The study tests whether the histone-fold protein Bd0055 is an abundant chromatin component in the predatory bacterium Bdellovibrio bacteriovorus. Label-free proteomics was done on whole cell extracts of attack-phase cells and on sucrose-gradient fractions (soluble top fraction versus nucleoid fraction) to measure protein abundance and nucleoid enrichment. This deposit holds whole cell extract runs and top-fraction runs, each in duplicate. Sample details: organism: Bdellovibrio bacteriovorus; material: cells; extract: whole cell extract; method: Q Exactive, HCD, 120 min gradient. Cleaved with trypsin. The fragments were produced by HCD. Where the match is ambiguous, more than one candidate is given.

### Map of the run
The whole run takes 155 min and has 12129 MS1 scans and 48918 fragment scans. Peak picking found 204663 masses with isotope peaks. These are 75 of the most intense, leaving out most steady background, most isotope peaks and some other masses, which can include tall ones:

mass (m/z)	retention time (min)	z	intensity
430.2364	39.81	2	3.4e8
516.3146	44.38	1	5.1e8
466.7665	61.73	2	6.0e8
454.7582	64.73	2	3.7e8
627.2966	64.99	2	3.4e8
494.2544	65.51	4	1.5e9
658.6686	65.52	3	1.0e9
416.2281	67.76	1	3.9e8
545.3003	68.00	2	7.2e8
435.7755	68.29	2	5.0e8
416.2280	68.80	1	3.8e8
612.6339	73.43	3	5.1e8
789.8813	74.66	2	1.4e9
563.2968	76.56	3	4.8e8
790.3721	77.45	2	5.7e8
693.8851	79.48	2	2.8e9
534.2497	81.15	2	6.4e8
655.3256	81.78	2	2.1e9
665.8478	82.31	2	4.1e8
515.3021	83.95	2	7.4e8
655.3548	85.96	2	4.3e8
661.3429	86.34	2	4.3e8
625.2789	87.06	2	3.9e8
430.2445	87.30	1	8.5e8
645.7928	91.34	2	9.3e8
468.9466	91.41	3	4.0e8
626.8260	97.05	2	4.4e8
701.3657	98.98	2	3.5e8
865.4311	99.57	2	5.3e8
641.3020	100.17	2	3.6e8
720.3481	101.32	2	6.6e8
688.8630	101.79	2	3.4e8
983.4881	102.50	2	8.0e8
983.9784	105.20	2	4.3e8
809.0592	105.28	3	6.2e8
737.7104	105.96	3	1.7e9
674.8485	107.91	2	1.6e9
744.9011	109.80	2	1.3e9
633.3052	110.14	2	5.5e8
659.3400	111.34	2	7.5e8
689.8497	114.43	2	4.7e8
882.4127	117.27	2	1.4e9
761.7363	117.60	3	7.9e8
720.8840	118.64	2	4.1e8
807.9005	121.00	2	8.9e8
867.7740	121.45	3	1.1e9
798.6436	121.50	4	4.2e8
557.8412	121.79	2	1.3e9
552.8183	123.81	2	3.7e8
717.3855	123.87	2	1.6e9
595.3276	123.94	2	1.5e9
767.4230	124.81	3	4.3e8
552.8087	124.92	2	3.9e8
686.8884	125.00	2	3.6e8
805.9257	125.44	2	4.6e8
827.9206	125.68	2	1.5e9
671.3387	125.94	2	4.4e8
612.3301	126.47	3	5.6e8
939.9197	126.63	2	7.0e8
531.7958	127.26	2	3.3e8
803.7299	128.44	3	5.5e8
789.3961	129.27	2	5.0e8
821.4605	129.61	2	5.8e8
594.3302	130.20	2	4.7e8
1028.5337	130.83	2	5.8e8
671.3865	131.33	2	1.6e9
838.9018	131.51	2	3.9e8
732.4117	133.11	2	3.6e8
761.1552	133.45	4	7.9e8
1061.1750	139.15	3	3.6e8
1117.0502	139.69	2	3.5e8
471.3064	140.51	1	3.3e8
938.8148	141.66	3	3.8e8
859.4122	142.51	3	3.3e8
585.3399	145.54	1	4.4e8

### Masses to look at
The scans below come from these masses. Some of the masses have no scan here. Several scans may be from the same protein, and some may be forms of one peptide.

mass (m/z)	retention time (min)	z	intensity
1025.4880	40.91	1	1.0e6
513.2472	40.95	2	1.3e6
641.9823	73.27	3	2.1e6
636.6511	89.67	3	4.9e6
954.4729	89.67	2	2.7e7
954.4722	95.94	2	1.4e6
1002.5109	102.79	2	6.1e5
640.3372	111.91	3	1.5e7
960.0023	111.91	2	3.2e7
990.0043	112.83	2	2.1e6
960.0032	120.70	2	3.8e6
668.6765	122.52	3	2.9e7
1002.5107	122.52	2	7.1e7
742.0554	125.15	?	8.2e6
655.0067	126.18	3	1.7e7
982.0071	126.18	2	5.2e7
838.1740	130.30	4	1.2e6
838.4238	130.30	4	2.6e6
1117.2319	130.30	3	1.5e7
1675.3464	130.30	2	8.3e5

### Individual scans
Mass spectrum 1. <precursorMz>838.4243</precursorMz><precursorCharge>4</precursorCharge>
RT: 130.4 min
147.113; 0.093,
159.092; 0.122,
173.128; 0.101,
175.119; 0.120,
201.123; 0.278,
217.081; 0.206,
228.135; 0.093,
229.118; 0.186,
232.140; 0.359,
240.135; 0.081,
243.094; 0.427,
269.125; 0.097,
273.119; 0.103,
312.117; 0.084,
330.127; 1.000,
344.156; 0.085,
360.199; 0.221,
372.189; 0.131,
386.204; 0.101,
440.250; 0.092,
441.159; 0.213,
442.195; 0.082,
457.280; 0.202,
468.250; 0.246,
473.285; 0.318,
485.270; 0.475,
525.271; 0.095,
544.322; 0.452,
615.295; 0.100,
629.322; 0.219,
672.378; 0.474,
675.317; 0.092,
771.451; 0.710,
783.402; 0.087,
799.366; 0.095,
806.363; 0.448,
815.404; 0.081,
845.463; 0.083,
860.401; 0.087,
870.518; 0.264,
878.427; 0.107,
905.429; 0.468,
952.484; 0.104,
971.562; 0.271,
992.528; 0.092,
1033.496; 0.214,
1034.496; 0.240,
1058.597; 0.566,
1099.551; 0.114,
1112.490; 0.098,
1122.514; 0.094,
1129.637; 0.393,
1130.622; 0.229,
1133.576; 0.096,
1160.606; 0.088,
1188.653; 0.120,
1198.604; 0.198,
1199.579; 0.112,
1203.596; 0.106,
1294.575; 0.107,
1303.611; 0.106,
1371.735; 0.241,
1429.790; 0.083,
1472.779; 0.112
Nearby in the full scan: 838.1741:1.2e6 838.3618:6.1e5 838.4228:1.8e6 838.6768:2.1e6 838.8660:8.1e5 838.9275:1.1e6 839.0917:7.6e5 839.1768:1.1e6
First choice: VTGNIPGNAAGFYGSLSGDVTGGQASTVVQALQGR at M+1, probability 98%
Peak assignments: {"y1": 175.119, "y2": 232.140, "y3": 360.199, "y4": 473.285, "y5": 544.322, "y6": 672.378, "y7": 771.451, "y8": 870.518, "y9": 971.562, "y10": 1058.597, "y11": 1129.637, "y14": 1371.735, "y15": 1472.779, "b2": 201.123, "b4": 372.189, "b5": 485.270, "b11": 952.484, "b12": 1099.551, "b3-H2O": 240.135, "b5-NH3": 468.250, "b10-NH3": 878.427, "a2": 173.128, "a5": 457.280, "NI internal": 228.135, "PGN internal": 269.125, "TGN internal": 273.119, "TGGQ internal": 344.156, "TGNI internal": 386.204}

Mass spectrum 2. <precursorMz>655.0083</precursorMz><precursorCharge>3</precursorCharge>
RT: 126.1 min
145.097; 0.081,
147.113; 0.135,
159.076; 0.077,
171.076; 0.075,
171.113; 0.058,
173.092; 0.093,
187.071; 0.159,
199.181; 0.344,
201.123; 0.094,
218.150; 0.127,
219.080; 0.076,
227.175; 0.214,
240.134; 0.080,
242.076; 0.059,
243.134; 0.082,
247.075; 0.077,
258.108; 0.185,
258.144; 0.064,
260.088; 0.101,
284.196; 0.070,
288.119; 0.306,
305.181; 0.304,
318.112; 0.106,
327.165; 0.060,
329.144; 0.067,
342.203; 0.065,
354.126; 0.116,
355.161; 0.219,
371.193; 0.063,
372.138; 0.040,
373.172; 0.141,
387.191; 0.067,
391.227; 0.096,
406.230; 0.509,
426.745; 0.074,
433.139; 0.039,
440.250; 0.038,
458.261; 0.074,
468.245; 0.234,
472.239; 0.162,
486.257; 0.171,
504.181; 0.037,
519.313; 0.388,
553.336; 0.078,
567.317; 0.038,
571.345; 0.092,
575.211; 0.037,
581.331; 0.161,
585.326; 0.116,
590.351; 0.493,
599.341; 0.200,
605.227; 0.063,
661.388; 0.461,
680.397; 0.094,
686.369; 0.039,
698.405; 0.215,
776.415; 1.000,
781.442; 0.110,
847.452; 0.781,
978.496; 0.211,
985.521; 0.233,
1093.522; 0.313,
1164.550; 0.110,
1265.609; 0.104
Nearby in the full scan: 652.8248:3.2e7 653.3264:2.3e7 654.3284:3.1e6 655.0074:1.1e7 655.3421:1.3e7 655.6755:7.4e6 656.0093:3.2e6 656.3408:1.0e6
First choice: ILDGSIVTADMADAAITSAK, probability 99%
Peak assignments: {"y1": 147.113, "y2": 218.150, "y3": 305.181, "y4": 406.230, "y5": 519.313, "y6": 590.351, "y7": 661.388, "y8": 776.415, "y9": 847.452, "y10": 978.496, "y11": 1093.522, "y12": 1164.550, "y13": 1265.609, "b2": 227.175, "b3": 342.203, "b5": 486.257, "b6": 599.341, "b7": 698.405, "b10": 985.521, "y2-NH3": 201.123, "b5-H2O": 468.245, "b6-H2O": 581.331, "b7-H2O": 680.397, "b8-H2O": 781.442, "a2": 199.181, "a5": 458.261, "a6": 571.345, "TA-CO internal": 145.097, "SA internal": 159.076, "TA internal": 173.092, "AD internal": 187.071, "DM-CO internal": 219.080, "GSI-H2O internal": 240.134, "DGS-H2O internal": 242.076, "DM internal": 247.075, "ADA internal": 258.108, "GSI internal": 258.144, "DGS internal": 260.088, "TAD internal": 288.119, "ADM internal": 318.112, "ADAA internal": 329.144, "DAAI internal": 371.193, "LDGS internal": 373.172, "VTAD internal": 387.191, "DMAD internal": 433.139}

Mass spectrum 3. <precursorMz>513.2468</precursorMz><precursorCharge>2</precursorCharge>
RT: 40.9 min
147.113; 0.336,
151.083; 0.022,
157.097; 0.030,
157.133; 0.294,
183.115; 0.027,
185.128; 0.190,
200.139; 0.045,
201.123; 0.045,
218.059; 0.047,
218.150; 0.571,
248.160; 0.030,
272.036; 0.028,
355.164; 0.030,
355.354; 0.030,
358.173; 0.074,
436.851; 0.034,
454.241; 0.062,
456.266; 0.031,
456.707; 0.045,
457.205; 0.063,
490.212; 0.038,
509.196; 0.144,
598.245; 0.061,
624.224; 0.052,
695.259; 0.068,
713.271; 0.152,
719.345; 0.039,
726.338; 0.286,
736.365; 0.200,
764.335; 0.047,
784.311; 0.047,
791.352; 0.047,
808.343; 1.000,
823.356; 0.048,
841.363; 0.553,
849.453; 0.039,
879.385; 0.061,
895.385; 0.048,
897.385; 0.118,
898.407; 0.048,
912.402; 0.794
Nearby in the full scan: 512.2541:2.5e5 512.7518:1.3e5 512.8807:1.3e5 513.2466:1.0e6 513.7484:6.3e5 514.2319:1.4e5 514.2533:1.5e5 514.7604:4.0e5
First choice: IADGNVTDAK plus a sodium ion in place of a proton (+21.982 Da), site not determined, probability 90%
Peak assignments: {"y1": 147.113, "y2": 218.150, "y7": 726.338, "y8": 841.363, "y9": 912.402, "y9++": 456.707, "b2": 185.128, "b8": 808.343, "b9": 879.385, "y2-H2O": 200.139, "y2-NH3": 201.123, "y8-H2O": 823.356, "a2": 157.133}

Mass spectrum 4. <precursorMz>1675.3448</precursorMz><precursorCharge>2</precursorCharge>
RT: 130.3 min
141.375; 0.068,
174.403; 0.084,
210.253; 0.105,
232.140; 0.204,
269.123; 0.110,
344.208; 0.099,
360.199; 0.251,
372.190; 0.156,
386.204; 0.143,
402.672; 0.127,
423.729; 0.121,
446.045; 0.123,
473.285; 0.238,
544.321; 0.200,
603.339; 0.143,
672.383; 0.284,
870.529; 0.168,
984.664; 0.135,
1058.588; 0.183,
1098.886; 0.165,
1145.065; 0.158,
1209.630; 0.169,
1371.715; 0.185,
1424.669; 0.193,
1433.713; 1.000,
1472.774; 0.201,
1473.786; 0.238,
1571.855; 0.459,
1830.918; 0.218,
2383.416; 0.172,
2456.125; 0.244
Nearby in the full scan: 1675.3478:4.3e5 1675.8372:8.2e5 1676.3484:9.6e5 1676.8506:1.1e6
First choice: VTGNIPGNAAGFYGSLSGDVTGGQASTVVQALQGR, probability 90%
Peak assignments: {"y2": 232.140, "y3": 360.199, "y4": 473.285, "y5": 544.321, "y6": 672.383, "y8": 870.529, "y10": 1058.588, "y14": 1371.715, "y15": 1472.774, "y16": 1571.855, "y19": 1830.918, "b4": 372.190, "y30-NH3++": 1424.669, "PGN internal": 269.123, "TGNI internal": 386.204, "y15 13C": 1473.786}

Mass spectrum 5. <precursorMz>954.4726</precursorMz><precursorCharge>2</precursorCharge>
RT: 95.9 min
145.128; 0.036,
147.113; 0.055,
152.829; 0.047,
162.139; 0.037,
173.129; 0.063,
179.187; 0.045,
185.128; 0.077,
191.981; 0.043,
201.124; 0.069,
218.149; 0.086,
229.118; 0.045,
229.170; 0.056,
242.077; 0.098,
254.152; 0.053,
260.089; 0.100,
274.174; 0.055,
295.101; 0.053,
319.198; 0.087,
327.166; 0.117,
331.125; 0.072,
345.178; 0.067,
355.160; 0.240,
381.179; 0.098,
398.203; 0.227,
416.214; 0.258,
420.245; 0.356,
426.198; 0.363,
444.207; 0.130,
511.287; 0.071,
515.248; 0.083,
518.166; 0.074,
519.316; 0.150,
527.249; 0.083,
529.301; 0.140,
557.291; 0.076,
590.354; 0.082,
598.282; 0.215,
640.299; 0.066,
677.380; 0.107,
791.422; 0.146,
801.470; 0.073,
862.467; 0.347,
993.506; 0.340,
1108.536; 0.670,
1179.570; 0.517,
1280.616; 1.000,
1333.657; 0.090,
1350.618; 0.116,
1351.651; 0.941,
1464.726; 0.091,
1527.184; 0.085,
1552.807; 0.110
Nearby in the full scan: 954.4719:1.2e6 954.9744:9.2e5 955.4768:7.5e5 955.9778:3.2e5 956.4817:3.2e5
First choice: IADGSIATADMANSAVTTAK, probability 99%
Peak assignments: {"y1": 147.113, "y2": 218.149, "y3": 319.198, "y4": 420.245, "y5": 519.316, "y6": 590.354, "y7": 677.380, "y8": 791.422, "y9": 862.467, "y10": 993.506, "y11": 1108.536, "y12": 1179.570, "y13": 1280.616, "y14": 1351.651, "y15": 1464.726, "b2": 185.128, "b5": 444.207, "b6": 557.291, "y2-NH3": 201.124, "y14-H2O": 1333.657, "b5-H2O": 426.198, "a5": 416.214, "a6": 529.301, "DGS-H2O internal": 242.077, "DGS internal": 260.089, "ADGS internal": 331.125}

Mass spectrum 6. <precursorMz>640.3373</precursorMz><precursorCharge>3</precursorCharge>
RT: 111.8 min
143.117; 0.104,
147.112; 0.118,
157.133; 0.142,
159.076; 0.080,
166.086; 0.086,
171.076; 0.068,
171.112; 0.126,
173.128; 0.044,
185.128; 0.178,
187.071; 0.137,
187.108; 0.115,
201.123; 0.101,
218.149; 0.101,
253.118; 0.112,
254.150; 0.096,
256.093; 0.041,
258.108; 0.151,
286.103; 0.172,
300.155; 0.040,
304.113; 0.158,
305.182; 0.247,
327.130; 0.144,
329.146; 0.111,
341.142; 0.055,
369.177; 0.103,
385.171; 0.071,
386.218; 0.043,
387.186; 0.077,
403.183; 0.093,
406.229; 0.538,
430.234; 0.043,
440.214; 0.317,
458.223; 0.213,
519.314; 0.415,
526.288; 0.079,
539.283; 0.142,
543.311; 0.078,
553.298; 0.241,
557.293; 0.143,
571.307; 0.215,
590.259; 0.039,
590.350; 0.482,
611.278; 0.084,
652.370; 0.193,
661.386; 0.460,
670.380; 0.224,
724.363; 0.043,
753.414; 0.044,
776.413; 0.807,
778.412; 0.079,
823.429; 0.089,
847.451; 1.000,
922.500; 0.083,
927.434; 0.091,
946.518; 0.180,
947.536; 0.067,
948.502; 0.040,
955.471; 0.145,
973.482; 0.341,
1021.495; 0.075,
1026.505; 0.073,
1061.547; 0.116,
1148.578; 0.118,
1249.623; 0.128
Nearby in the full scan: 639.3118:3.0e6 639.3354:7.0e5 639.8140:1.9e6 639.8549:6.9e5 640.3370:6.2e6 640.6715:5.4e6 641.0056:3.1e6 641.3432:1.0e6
First choice: IADGTIVTSDVADAAITSAK, probability 99%
Peak assignments: {"y1": 147.112, "y2": 218.149, "y3": 305.182, "y4": 406.229, "y5": 519.314, "y6": 590.350, "y7": 661.386, "y8": 776.413, "y9": 847.451, "y10": 946.518, "y11": 1061.547, "y12": 1148.578, "y13": 1249.623, "b2": 185.128, "b3": 300.155, "b5": 458.223, "b6": 571.307, "b7": 670.380, "b10": 973.482, "y2-NH3": 201.123, "b5-H2O": 440.214, "b6-H2O": 553.298, "b7-H2O": 652.370, "b8-H2O": 753.414, "b10-H2O": 955.471, "a2": 157.133, "a6": 543.311, "VA-CO internal": 143.117, "GT internal": 159.076, "VA internal": 171.112, "AD internal": 187.071, "ADA internal": 258.108, "TSD-H2O internal": 286.103, "TSD internal": 304.113, "ADAA internal": 329.146, "DGTI internal": 387.186, "VTSD internal": 403.183}

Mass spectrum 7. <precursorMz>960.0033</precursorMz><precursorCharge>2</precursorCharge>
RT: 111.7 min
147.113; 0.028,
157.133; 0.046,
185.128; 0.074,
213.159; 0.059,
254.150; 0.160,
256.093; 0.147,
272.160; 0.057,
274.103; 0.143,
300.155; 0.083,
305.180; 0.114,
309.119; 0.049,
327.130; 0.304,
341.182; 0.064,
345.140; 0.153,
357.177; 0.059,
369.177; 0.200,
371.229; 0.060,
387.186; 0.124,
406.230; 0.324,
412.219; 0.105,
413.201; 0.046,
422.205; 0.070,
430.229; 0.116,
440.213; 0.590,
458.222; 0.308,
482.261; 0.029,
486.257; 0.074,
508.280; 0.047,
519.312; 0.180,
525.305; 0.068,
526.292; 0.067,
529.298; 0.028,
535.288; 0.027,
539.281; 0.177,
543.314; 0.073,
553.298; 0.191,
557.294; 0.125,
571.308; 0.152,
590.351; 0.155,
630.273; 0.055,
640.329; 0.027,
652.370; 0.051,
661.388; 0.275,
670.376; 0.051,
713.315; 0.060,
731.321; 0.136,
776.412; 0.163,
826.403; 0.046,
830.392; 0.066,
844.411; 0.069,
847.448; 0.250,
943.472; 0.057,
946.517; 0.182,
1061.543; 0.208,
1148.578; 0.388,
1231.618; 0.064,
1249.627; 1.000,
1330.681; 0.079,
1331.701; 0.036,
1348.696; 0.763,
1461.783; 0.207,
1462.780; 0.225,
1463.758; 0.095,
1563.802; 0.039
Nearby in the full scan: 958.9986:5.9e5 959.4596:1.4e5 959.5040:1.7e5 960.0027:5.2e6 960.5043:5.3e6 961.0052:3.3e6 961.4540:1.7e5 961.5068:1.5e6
Same neutral mass as scan 6, in a different charge state and at about the same time. Recurring here: that scan's y6, y7, y8, y9, y10, y11, y12 and y13.
First choice: IADGTIVTSDVADAAITSAK, probability 99%
Peak assignments: {"y1": 147.113, "y3": 305.180, "y4": 406.230, "y5": 519.312, "y6": 590.351, "y7": 661.388, "y8": 776.412, "y9": 847.448, "y10": 946.517, "y11": 1061.543, "y12": 1148.578, "y13": 1249.627, "y14": 1348.696, "y15": 1461.783, "b2": 185.128, "b3": 300.155, "b4": 357.177, "b5": 458.222, "b6": 571.308, "b7": 670.376, "y13-H2O": 1231.618, "y14-H2O": 1330.681, "b5-H2O": 440.213, "b6-H2O": 553.298, "b7-H2O": 652.370, "a2": 157.133, "a3": 272.160, "a5": 430.229, "a6": 543.314, "IV internal": 213.159, "DGT-H2O internal": 256.093, "DGT internal": 274.103, "ADGT internal": 345.140, "GTIV internal": 371.229, "DGTI internal": 387.186, "y15 13C": 1462.780}

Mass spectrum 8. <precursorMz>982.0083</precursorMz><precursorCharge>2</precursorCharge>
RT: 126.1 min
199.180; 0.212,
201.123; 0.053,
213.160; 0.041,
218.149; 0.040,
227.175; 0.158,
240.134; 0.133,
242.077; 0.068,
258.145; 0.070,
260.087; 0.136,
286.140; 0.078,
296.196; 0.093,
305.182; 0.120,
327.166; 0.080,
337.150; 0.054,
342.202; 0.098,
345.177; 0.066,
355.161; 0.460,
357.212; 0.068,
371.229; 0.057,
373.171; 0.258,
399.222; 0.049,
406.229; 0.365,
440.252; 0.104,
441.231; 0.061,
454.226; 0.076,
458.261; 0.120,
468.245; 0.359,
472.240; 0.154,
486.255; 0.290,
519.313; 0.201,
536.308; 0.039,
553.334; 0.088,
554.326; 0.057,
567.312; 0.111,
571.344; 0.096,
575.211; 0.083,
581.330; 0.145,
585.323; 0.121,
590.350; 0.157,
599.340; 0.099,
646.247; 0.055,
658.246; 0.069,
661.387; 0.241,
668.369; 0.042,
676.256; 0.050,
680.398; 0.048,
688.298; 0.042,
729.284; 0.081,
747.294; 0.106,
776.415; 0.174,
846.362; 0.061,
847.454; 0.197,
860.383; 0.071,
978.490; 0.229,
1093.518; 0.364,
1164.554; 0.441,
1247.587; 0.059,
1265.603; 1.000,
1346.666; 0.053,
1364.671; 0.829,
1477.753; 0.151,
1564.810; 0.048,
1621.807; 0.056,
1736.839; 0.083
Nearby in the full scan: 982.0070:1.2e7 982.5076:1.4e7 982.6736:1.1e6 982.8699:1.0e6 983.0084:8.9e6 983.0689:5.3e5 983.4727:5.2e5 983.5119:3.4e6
Same neutral mass as scan 2, in a different charge state and at about the same time. Recurring here: scan 2's y6, y7, y8, y9, y10, y11, y12 and y13.
First choice: ILDGSIVTADMADAAITSAK, probability 99%
Peak assignments: {"y2": 218.149, "y3": 305.182, "y4": 406.229, "y5": 519.313, "y6": 590.350, "y7": 661.387, "y8": 776.415, "y9": 847.454, "y10": 978.490, "y11": 1093.518, "y12": 1164.554, "y13": 1265.603, "y14": 1364.671, "y15": 1477.753, "y17": 1621.807, "y18": 1736.839, "b2": 227.175, "b3": 342.202, "b4": 399.222, "b5": 486.255, "b6": 599.340, "y2-NH3": 201.123, "y13-H2O": 1247.587, "y14-H2O": 1346.666, "b5-H2O": 468.245, "b6-H2O": 581.330, "b7-H2O": 680.398, "a2": 199.180, "a4": 371.229, "a5": 458.261, "a6": 571.344, "IV internal": 213.160, "GSI-H2O internal": 240.134, "DGS-H2O internal": 242.077, "GSI internal": 258.145, "DGS internal": 260.087, "LDG internal": 286.140, "GSIV internal": 357.212, "LDGS internal": 373.171}

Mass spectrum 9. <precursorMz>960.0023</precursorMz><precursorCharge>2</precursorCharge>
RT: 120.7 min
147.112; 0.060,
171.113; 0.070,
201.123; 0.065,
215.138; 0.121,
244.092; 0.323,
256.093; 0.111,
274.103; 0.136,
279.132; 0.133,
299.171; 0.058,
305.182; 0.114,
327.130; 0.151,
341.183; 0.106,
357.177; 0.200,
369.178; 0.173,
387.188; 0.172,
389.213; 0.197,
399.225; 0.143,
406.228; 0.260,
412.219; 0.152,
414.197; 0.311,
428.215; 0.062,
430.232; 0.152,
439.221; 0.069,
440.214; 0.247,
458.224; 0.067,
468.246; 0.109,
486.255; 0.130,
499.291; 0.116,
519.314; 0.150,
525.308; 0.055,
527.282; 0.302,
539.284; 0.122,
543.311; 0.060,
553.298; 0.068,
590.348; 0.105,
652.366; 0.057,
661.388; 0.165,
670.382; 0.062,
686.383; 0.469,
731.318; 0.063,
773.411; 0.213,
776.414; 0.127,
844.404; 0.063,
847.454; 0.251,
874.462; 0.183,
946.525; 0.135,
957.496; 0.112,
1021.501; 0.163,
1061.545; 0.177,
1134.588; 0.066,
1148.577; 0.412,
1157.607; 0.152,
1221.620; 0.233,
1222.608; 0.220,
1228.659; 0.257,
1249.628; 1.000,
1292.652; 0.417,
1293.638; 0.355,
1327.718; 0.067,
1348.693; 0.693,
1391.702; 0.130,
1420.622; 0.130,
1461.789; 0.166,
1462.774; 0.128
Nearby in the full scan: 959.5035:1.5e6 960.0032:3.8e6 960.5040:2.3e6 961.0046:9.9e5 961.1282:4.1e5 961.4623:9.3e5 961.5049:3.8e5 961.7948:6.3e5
Same neutral mass as scan 6, at another charge, but 9 min later. The peaks in common include scan 6's y6, y7, y8, y9, y10, y11, y12 and y13.
First choice: IADGTIVTSDVADAAITSAK, probability 99%
Peak assignments: {"y1": 147.112, "y3": 305.182, "y4": 406.228, "y5": 519.314, "y6": 590.348, "y7": 661.388, "y8": 776.414, "y9": 847.454, "y10": 946.525, "y11": 1061.545, "y12": 1148.577, "y13": 1249.628, "y14": 1348.693, "y15": 1461.789, "b4": 357.177, "b5": 458.224, "b7": 670.382, "y2-NH3": 201.123, "y16-NH3++": 773.411, "b5-H2O": 440.214, "b6-H2O": 553.298, "b7-H2O": 652.366, "a5": 430.232, "VA internal": 171.113, "TI internal": 215.138, "ADG internal": 244.092, "DGT-H2O internal": 256.093, "DGT internal": 274.103, "DGTI internal": 387.188}

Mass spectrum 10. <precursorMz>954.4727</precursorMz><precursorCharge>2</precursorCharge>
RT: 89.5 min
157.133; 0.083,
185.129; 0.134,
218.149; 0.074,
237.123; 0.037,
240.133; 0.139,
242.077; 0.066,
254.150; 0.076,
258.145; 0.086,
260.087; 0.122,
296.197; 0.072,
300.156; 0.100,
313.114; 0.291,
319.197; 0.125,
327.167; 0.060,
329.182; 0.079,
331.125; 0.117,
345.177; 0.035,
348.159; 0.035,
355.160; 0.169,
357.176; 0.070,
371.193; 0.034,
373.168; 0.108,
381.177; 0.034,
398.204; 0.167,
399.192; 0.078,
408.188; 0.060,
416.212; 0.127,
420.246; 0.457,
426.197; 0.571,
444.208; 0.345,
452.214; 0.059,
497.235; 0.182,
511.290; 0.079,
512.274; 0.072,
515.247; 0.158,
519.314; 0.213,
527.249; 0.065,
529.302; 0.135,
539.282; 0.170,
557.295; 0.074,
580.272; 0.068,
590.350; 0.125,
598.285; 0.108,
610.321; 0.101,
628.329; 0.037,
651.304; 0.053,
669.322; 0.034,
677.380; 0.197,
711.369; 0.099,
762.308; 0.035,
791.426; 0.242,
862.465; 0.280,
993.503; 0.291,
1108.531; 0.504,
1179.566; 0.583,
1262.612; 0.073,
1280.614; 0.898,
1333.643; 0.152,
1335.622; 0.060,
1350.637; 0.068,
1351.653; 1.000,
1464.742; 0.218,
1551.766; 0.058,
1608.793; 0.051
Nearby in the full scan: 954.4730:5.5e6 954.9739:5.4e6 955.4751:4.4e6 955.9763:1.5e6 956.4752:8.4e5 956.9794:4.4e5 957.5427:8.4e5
The same precursor as scan 5, but 6 min earlier. Shared peaks include that scan's y8, y9, y10, y11, y12, y13, y14 and y15.
First choice: IADGSIATADMANSAVTTAK, probability 99%
Peak assignments: {"y2": 218.149, "y3": 319.197, "y4": 420.246, "y5": 519.314, "y6": 590.350, "y7": 677.380, "y8": 791.426, "y9": 862.465, "y10": 993.503, "y11": 1108.531, "y12": 1179.566, "y13": 1280.614, "y14": 1351.653, "y15": 1464.742, "y16": 1551.766, "y17": 1608.793, "b2": 185.129, "b3": 300.156, "b4": 357.176, "b5": 444.208, "b6": 557.295, "b7": 628.329, "y13-H2O": 1262.612, "y14-H2O": 1333.643, "b5-H2O": 426.197, "b6-H2O": 539.282, "b7-H2O": 610.321, "b8-H2O": 711.369, "a2": 157.133, "a4": 329.182, "a5": 416.212, "a6": 529.302, "GSI-H2O internal": 240.133, "DGS-H2O internal": 242.077, "GSI internal": 258.145, "DGS internal": 260.087, "ADGS internal": 331.125}

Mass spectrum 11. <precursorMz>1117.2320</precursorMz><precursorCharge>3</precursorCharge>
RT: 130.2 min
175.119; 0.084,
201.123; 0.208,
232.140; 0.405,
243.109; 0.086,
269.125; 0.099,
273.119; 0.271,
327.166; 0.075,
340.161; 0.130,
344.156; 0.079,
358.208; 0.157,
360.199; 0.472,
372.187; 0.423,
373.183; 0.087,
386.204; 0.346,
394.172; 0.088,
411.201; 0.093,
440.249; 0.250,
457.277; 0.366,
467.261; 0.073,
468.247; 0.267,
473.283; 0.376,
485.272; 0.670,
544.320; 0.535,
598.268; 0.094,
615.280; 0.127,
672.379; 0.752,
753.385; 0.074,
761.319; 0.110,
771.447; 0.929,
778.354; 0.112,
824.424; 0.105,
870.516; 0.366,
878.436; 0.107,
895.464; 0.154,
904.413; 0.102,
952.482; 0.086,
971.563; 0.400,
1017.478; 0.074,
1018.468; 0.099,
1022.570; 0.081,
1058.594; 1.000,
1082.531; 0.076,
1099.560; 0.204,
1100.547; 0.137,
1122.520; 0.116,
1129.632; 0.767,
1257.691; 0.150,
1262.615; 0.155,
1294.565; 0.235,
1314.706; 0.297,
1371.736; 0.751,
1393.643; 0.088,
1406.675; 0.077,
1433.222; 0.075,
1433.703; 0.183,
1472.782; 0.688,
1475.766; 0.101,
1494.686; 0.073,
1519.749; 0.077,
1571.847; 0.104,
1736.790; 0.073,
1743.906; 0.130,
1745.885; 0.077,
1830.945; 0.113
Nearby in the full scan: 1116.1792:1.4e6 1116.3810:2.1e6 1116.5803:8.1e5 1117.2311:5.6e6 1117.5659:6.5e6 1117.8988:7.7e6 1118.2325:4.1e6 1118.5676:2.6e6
Same neutral mass as scan 4, at another charge and at about the same time. Recurring here: scan 4's y5, y6, y8, y10, y14, y15, y16 and y19.
First choice: VTGNIPGNAAGFYGSLSGDVTGGQASTVVQALQGR, probability 99%
Peak assignments: {"y1": 175.119, "y2": 232.140, "y3": 360.199, "y4": 473.283, "y5": 544.320, "y6": 672.379, "y7": 771.447, "y8": 870.516, "y9": 971.563, "y10": 1058.594, "y11": 1129.632, "y12": 1257.691, "y13": 1314.706, "y14": 1371.736, "y15": 1472.782, "y16": 1571.847, "y18": 1743.906, "y19": 1830.945, "y30++": 1433.222, "b2": 201.123, "b4": 372.187, "b5": 485.272, "b8": 753.385, "b9": 824.424, "b10": 895.464, "b11": 952.482, "b12": 1099.560, "b13": 1262.615, "b15": 1406.675, "b16": 1519.749, "b5-H2O": 467.261, "b5-NH3": 468.247, "b10-NH3": 878.436, "b12-NH3": 1082.531, "a5": 457.277, "GNA internal": 243.109, "PGN internal": 269.125, "TGN internal": 273.119, "PGNA internal": 340.161, "TGGQ internal": 344.156, "TGNI internal": 386.204, "PGNAA internal": 411.201}

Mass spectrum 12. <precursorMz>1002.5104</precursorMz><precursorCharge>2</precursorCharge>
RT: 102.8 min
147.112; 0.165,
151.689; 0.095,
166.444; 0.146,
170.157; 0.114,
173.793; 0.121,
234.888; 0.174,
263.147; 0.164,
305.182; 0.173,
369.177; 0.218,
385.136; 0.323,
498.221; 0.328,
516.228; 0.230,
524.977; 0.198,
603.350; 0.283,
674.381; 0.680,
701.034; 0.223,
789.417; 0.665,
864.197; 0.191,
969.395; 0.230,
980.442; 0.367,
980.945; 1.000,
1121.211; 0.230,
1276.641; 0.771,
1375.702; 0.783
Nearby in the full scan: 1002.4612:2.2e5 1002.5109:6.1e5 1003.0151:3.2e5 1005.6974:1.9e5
First choice: IEDGTIVTSDIADAAINSAK, probability 90%
Peak assignments: {"y1": 147.112, "y3": 305.182, "y6": 603.350, "y7": 674.381, "y8": 789.417, "y13": 1276.641, "y14": 1375.702, "b5": 516.228, "b5-H2O": 498.221}

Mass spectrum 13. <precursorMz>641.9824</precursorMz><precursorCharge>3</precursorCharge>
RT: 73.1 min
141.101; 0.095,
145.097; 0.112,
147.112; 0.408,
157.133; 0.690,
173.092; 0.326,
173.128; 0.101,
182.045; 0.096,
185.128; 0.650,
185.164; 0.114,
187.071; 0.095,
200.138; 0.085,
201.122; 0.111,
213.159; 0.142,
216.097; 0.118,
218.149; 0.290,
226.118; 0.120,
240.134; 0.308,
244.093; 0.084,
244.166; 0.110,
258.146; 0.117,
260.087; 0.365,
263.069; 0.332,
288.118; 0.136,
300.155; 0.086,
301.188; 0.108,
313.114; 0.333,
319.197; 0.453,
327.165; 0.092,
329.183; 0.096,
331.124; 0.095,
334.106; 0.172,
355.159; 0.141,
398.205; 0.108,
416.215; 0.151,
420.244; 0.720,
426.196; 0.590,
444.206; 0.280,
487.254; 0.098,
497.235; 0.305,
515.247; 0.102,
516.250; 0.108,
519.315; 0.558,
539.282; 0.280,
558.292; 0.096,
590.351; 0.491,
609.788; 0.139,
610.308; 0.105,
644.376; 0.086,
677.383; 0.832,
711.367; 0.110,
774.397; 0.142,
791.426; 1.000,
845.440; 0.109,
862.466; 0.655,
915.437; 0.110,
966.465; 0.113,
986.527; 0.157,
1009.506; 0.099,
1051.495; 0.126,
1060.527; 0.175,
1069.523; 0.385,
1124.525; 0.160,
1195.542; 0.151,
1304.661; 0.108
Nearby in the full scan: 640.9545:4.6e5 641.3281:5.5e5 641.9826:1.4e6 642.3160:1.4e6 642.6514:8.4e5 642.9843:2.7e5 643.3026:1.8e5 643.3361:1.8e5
Relative to scan 10, this peptide measures about 15.99 Da heavier. Recurring here: that scan's y2, y3, y4, y5, y6, y7, y8 and y9. Moved by the same mass: that scan's y10 to 1009.506, y11 to 1124.525, y12 to 1195.542.
First choice: IADGSIATADM(ox)ANSAVTTAK, probability 99%
Peak assignments: {"y1": 147.112, "y2": 218.149, "y3": 319.197, "y4": 420.244, "y5": 519.315, "y6": 590.351, "y7": 677.383, "y8": 791.426, "y9": 862.466, "y10": 1009.506, "y11": 1124.525, "y12": 1195.542, "b2": 185.128, "b3": 300.155, "b5": 444.206, "b10": 915.437, "y2-H2O": 200.138, "y2-NH3": 201.122, "y3-H2O": 301.188, "y8-NH3": 774.397, "y9-NH3": 845.440, "y11-CH4SO": 1060.527, "b5-H2O": 426.196, "b6-H2O": 539.282, "b8-H2O": 711.367, "a2": 157.133, "a5": 416.215, "AT-CO internal": 145.097, "AT internal": 173.092, "AD internal": 187.071, "GSI-H2O internal": 240.134, "ADG internal": 244.093, "GSI internal": 258.146, "DGS internal": 260.087, "DM(ox) internal": 263.069, "TAD internal": 288.118, "GSIA internal": 329.183, "ADGS internal": 331.124, "ADM(ox) internal": 334.106}

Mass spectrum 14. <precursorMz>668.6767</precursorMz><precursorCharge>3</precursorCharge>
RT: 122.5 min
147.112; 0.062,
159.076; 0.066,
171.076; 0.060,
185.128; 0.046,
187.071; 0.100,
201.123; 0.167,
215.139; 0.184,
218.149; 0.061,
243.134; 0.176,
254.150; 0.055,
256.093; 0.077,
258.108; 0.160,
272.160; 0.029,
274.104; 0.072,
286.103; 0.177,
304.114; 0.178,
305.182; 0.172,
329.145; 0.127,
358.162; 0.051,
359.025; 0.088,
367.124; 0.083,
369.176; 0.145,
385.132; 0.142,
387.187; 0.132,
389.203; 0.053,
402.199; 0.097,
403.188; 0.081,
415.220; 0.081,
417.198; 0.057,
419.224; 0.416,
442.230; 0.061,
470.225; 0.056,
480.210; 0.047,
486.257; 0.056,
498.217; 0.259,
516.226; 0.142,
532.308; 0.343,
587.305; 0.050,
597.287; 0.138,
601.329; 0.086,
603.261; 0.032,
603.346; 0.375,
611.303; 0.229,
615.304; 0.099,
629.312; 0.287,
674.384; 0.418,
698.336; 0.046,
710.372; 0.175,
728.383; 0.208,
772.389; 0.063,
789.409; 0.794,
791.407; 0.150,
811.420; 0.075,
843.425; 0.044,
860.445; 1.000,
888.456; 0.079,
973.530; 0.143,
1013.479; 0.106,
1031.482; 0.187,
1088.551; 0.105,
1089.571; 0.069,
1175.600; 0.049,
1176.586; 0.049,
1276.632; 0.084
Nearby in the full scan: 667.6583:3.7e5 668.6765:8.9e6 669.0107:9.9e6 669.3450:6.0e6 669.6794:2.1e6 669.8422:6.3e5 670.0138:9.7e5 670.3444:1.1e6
The same neutral mass as scan 12, in a different charge state, but 20 min later. Recurring here: that scan's b5, y1, y3, y6, y7, y8 and y13.
First choice: IEDGTIVTSDIADAAINSAK, probability 99%
Peak assignments: {"y1": 147.112, "y2": 218.149, "y3": 305.182, "y4": 419.224, "y5": 532.308, "y6": 603.346, "y7": 674.384, "y8": 789.409, "y9": 860.445, "y10": 973.530, "y11": 1088.551, "y12": 1175.600, "y13": 1276.632, "b2": 243.134, "b3": 358.162, "b5": 516.226, "b6": 629.312, "b7": 728.383, "b10": 1031.482, "y2-NH3": 201.123, "y4-NH3": 402.199, "y8-NH3": 772.389, "y9-NH3": 843.425, "b5-H2O": 498.217, "b6-H2O": 611.303, "b7-H2O": 710.372, "b8-H2O": 811.420, "b10-H2O": 1013.479, "a2": 215.139, "GT internal": 159.076, "IA internal": 185.128, "AD internal": 187.071, "GTI-H2O internal": 254.150, "DGT-H2O internal": 256.093, "ADA internal": 258.108, "GTI internal": 272.160, "DGT internal": 274.104, "TSD-H2O internal": 286.103, "TSD internal": 304.114, "ADAA internal": 329.145, "DGTI internal": 387.187, "TSDI internal": 417.198}

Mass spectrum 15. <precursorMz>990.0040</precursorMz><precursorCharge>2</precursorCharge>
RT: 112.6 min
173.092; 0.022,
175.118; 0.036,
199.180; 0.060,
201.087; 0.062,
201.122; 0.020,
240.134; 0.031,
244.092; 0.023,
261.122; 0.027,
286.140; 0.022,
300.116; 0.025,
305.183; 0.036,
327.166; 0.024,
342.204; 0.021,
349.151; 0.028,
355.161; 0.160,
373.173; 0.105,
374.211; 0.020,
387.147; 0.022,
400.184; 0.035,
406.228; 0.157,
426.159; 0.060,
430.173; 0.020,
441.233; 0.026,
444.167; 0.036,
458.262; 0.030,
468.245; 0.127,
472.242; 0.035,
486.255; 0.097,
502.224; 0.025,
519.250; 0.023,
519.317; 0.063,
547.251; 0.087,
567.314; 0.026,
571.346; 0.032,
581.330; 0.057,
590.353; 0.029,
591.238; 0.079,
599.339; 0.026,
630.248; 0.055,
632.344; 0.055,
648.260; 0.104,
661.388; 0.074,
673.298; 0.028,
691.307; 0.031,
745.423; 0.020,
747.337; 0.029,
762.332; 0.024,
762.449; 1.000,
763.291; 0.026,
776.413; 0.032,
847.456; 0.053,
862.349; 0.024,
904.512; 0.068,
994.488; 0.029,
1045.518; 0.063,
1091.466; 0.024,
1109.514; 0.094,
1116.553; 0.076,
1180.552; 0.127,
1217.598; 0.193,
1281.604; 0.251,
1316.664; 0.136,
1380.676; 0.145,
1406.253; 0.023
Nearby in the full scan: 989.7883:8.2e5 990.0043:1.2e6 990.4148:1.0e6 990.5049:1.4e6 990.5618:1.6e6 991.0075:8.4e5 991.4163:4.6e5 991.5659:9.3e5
Compared with scan 2, this peptide measures about 15.99 Da heavier. Recurring here: that scan's b6, y3, y4, y5, y6, y7, y8 and y9. Shifted by that mass: that scan's y10 to 994.488, y11 to 1109.514, y12 to 1180.552, y13 to 1281.604.
First choice: ILDGSIVTADM(ox)ADAAITSAK, probability 99%
Peak assignments: {"y3": 305.183, "y4": 406.228, "y5": 519.317, "y6": 590.353, "y7": 661.388, "y8": 776.413, "y9": 847.456, "y10": 994.488, "y11": 1109.514, "y12": 1180.552, "y13": 1281.604, "y14": 1380.676, "b3": 342.204, "b5": 486.255, "b6": 599.339, "y2-NH3": 201.122, "y11-CH4SO": 1045.518, "y12-CH4SO": 1116.553, "y13-CH4SO": 1217.598, "y14-CH4SO": 1316.664, "b5-H2O": 468.245, "b6-H2O": 581.330, "a2": 199.180, "a5": 458.262, "a6": 571.346, "LDG internal": 286.140, "LDGS internal": 373.173}

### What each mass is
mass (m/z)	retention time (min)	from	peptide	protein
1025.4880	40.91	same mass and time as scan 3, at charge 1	IADGNVTDAK plus a sodium ion in place of a proton (+21.982 Da), site not determined	Cell wall surface anchor family protein (Q6MJA9)
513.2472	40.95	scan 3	IADGNVTDAK with a sodium ion in place of a proton (+21.982 Da); the site is not settled	Cell wall surface anchor family protein (Q6MJA9)
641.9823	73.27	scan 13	IADGSIATADM(ox)ANSAVTTAK	Cell wall surface anchor family protein (Q6MJA9)
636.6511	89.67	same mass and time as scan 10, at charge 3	IADGSIATADMANSAVTTAK	Cell wall surface anchor family protein (Q6MJA9)
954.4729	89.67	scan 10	IADGSIATADMANSAVTTAK	Cell wall surface anchor family protein (Q6MJA9)
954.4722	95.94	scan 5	IADGSIATADMANSAVTTAK	Cell wall surface anchor family protein (Q6MJA9)
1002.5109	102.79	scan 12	IEDGTIVTSDIADAAINSAK	Cell wall surface anchor family protein (Q6MJA9)
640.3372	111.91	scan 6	IADGTIVTSDVADAAITSAK	Cell wall surface anchor family protein (Q6MJA9)
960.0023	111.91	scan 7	IADGTIVTSDVADAAITSAK	Cell wall surface anchor family protein (Q6MJA9)
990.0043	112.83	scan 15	ILDGSIVTADM(ox)ADAAITSAK	Cell wall surface anchor family protein (Q6MJA9)
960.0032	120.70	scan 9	IADGTIVTSDVADAAITSAK	Cell wall surface anchor family protein (Q6MJA9)
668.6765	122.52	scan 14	IEDGTIVTSDIADAAINSAK	Cell wall surface anchor family protein (Q6MJA9)
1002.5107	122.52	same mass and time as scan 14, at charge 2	IEDGTIVTSDIADAAINSAK	Cell wall surface anchor family protein (Q6MJA9)
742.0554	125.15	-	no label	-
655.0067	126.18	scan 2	ILDGSIVTADMADAAITSAK	Cell wall surface anchor family protein (Q6MJA9)
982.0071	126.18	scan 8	ILDGSIVTADMADAAITSAK	Cell wall surface anchor family protein (Q6MJA9)
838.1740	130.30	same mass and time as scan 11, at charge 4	VTGNIPGNAAGFYGSLSGDVTGGQASTVVQALQGR	Cell wall surface anchor family protein (Q6MJA9)
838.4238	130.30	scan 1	VTGNIPGNAAGFYGSLSGDVTGGQASTVVQALQGR at M+1	Cell wall surface anchor family protein (Q6MJA9)
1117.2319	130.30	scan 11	VTGNIPGNAAGFYGSLSGDVTGGQASTVVQALQGR	Cell wall surface anchor family protein (Q6MJA9)
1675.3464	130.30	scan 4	VTGNIPGNAAGFYGSLSGDVTGGQASTVVQALQGR	Cell wall surface anchor family protein (Q6MJA9)

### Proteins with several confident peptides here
- Scans 1, 2, 3, 4, 5, 6, 7, 8, 9, 10, 11, 12, 13, 14 and 15: 6 peptides of Cell wall surface anchor family protein (Bd2872, Q6MJA9). These scans cover residues 352-441 and 450-484 of its 626 residues.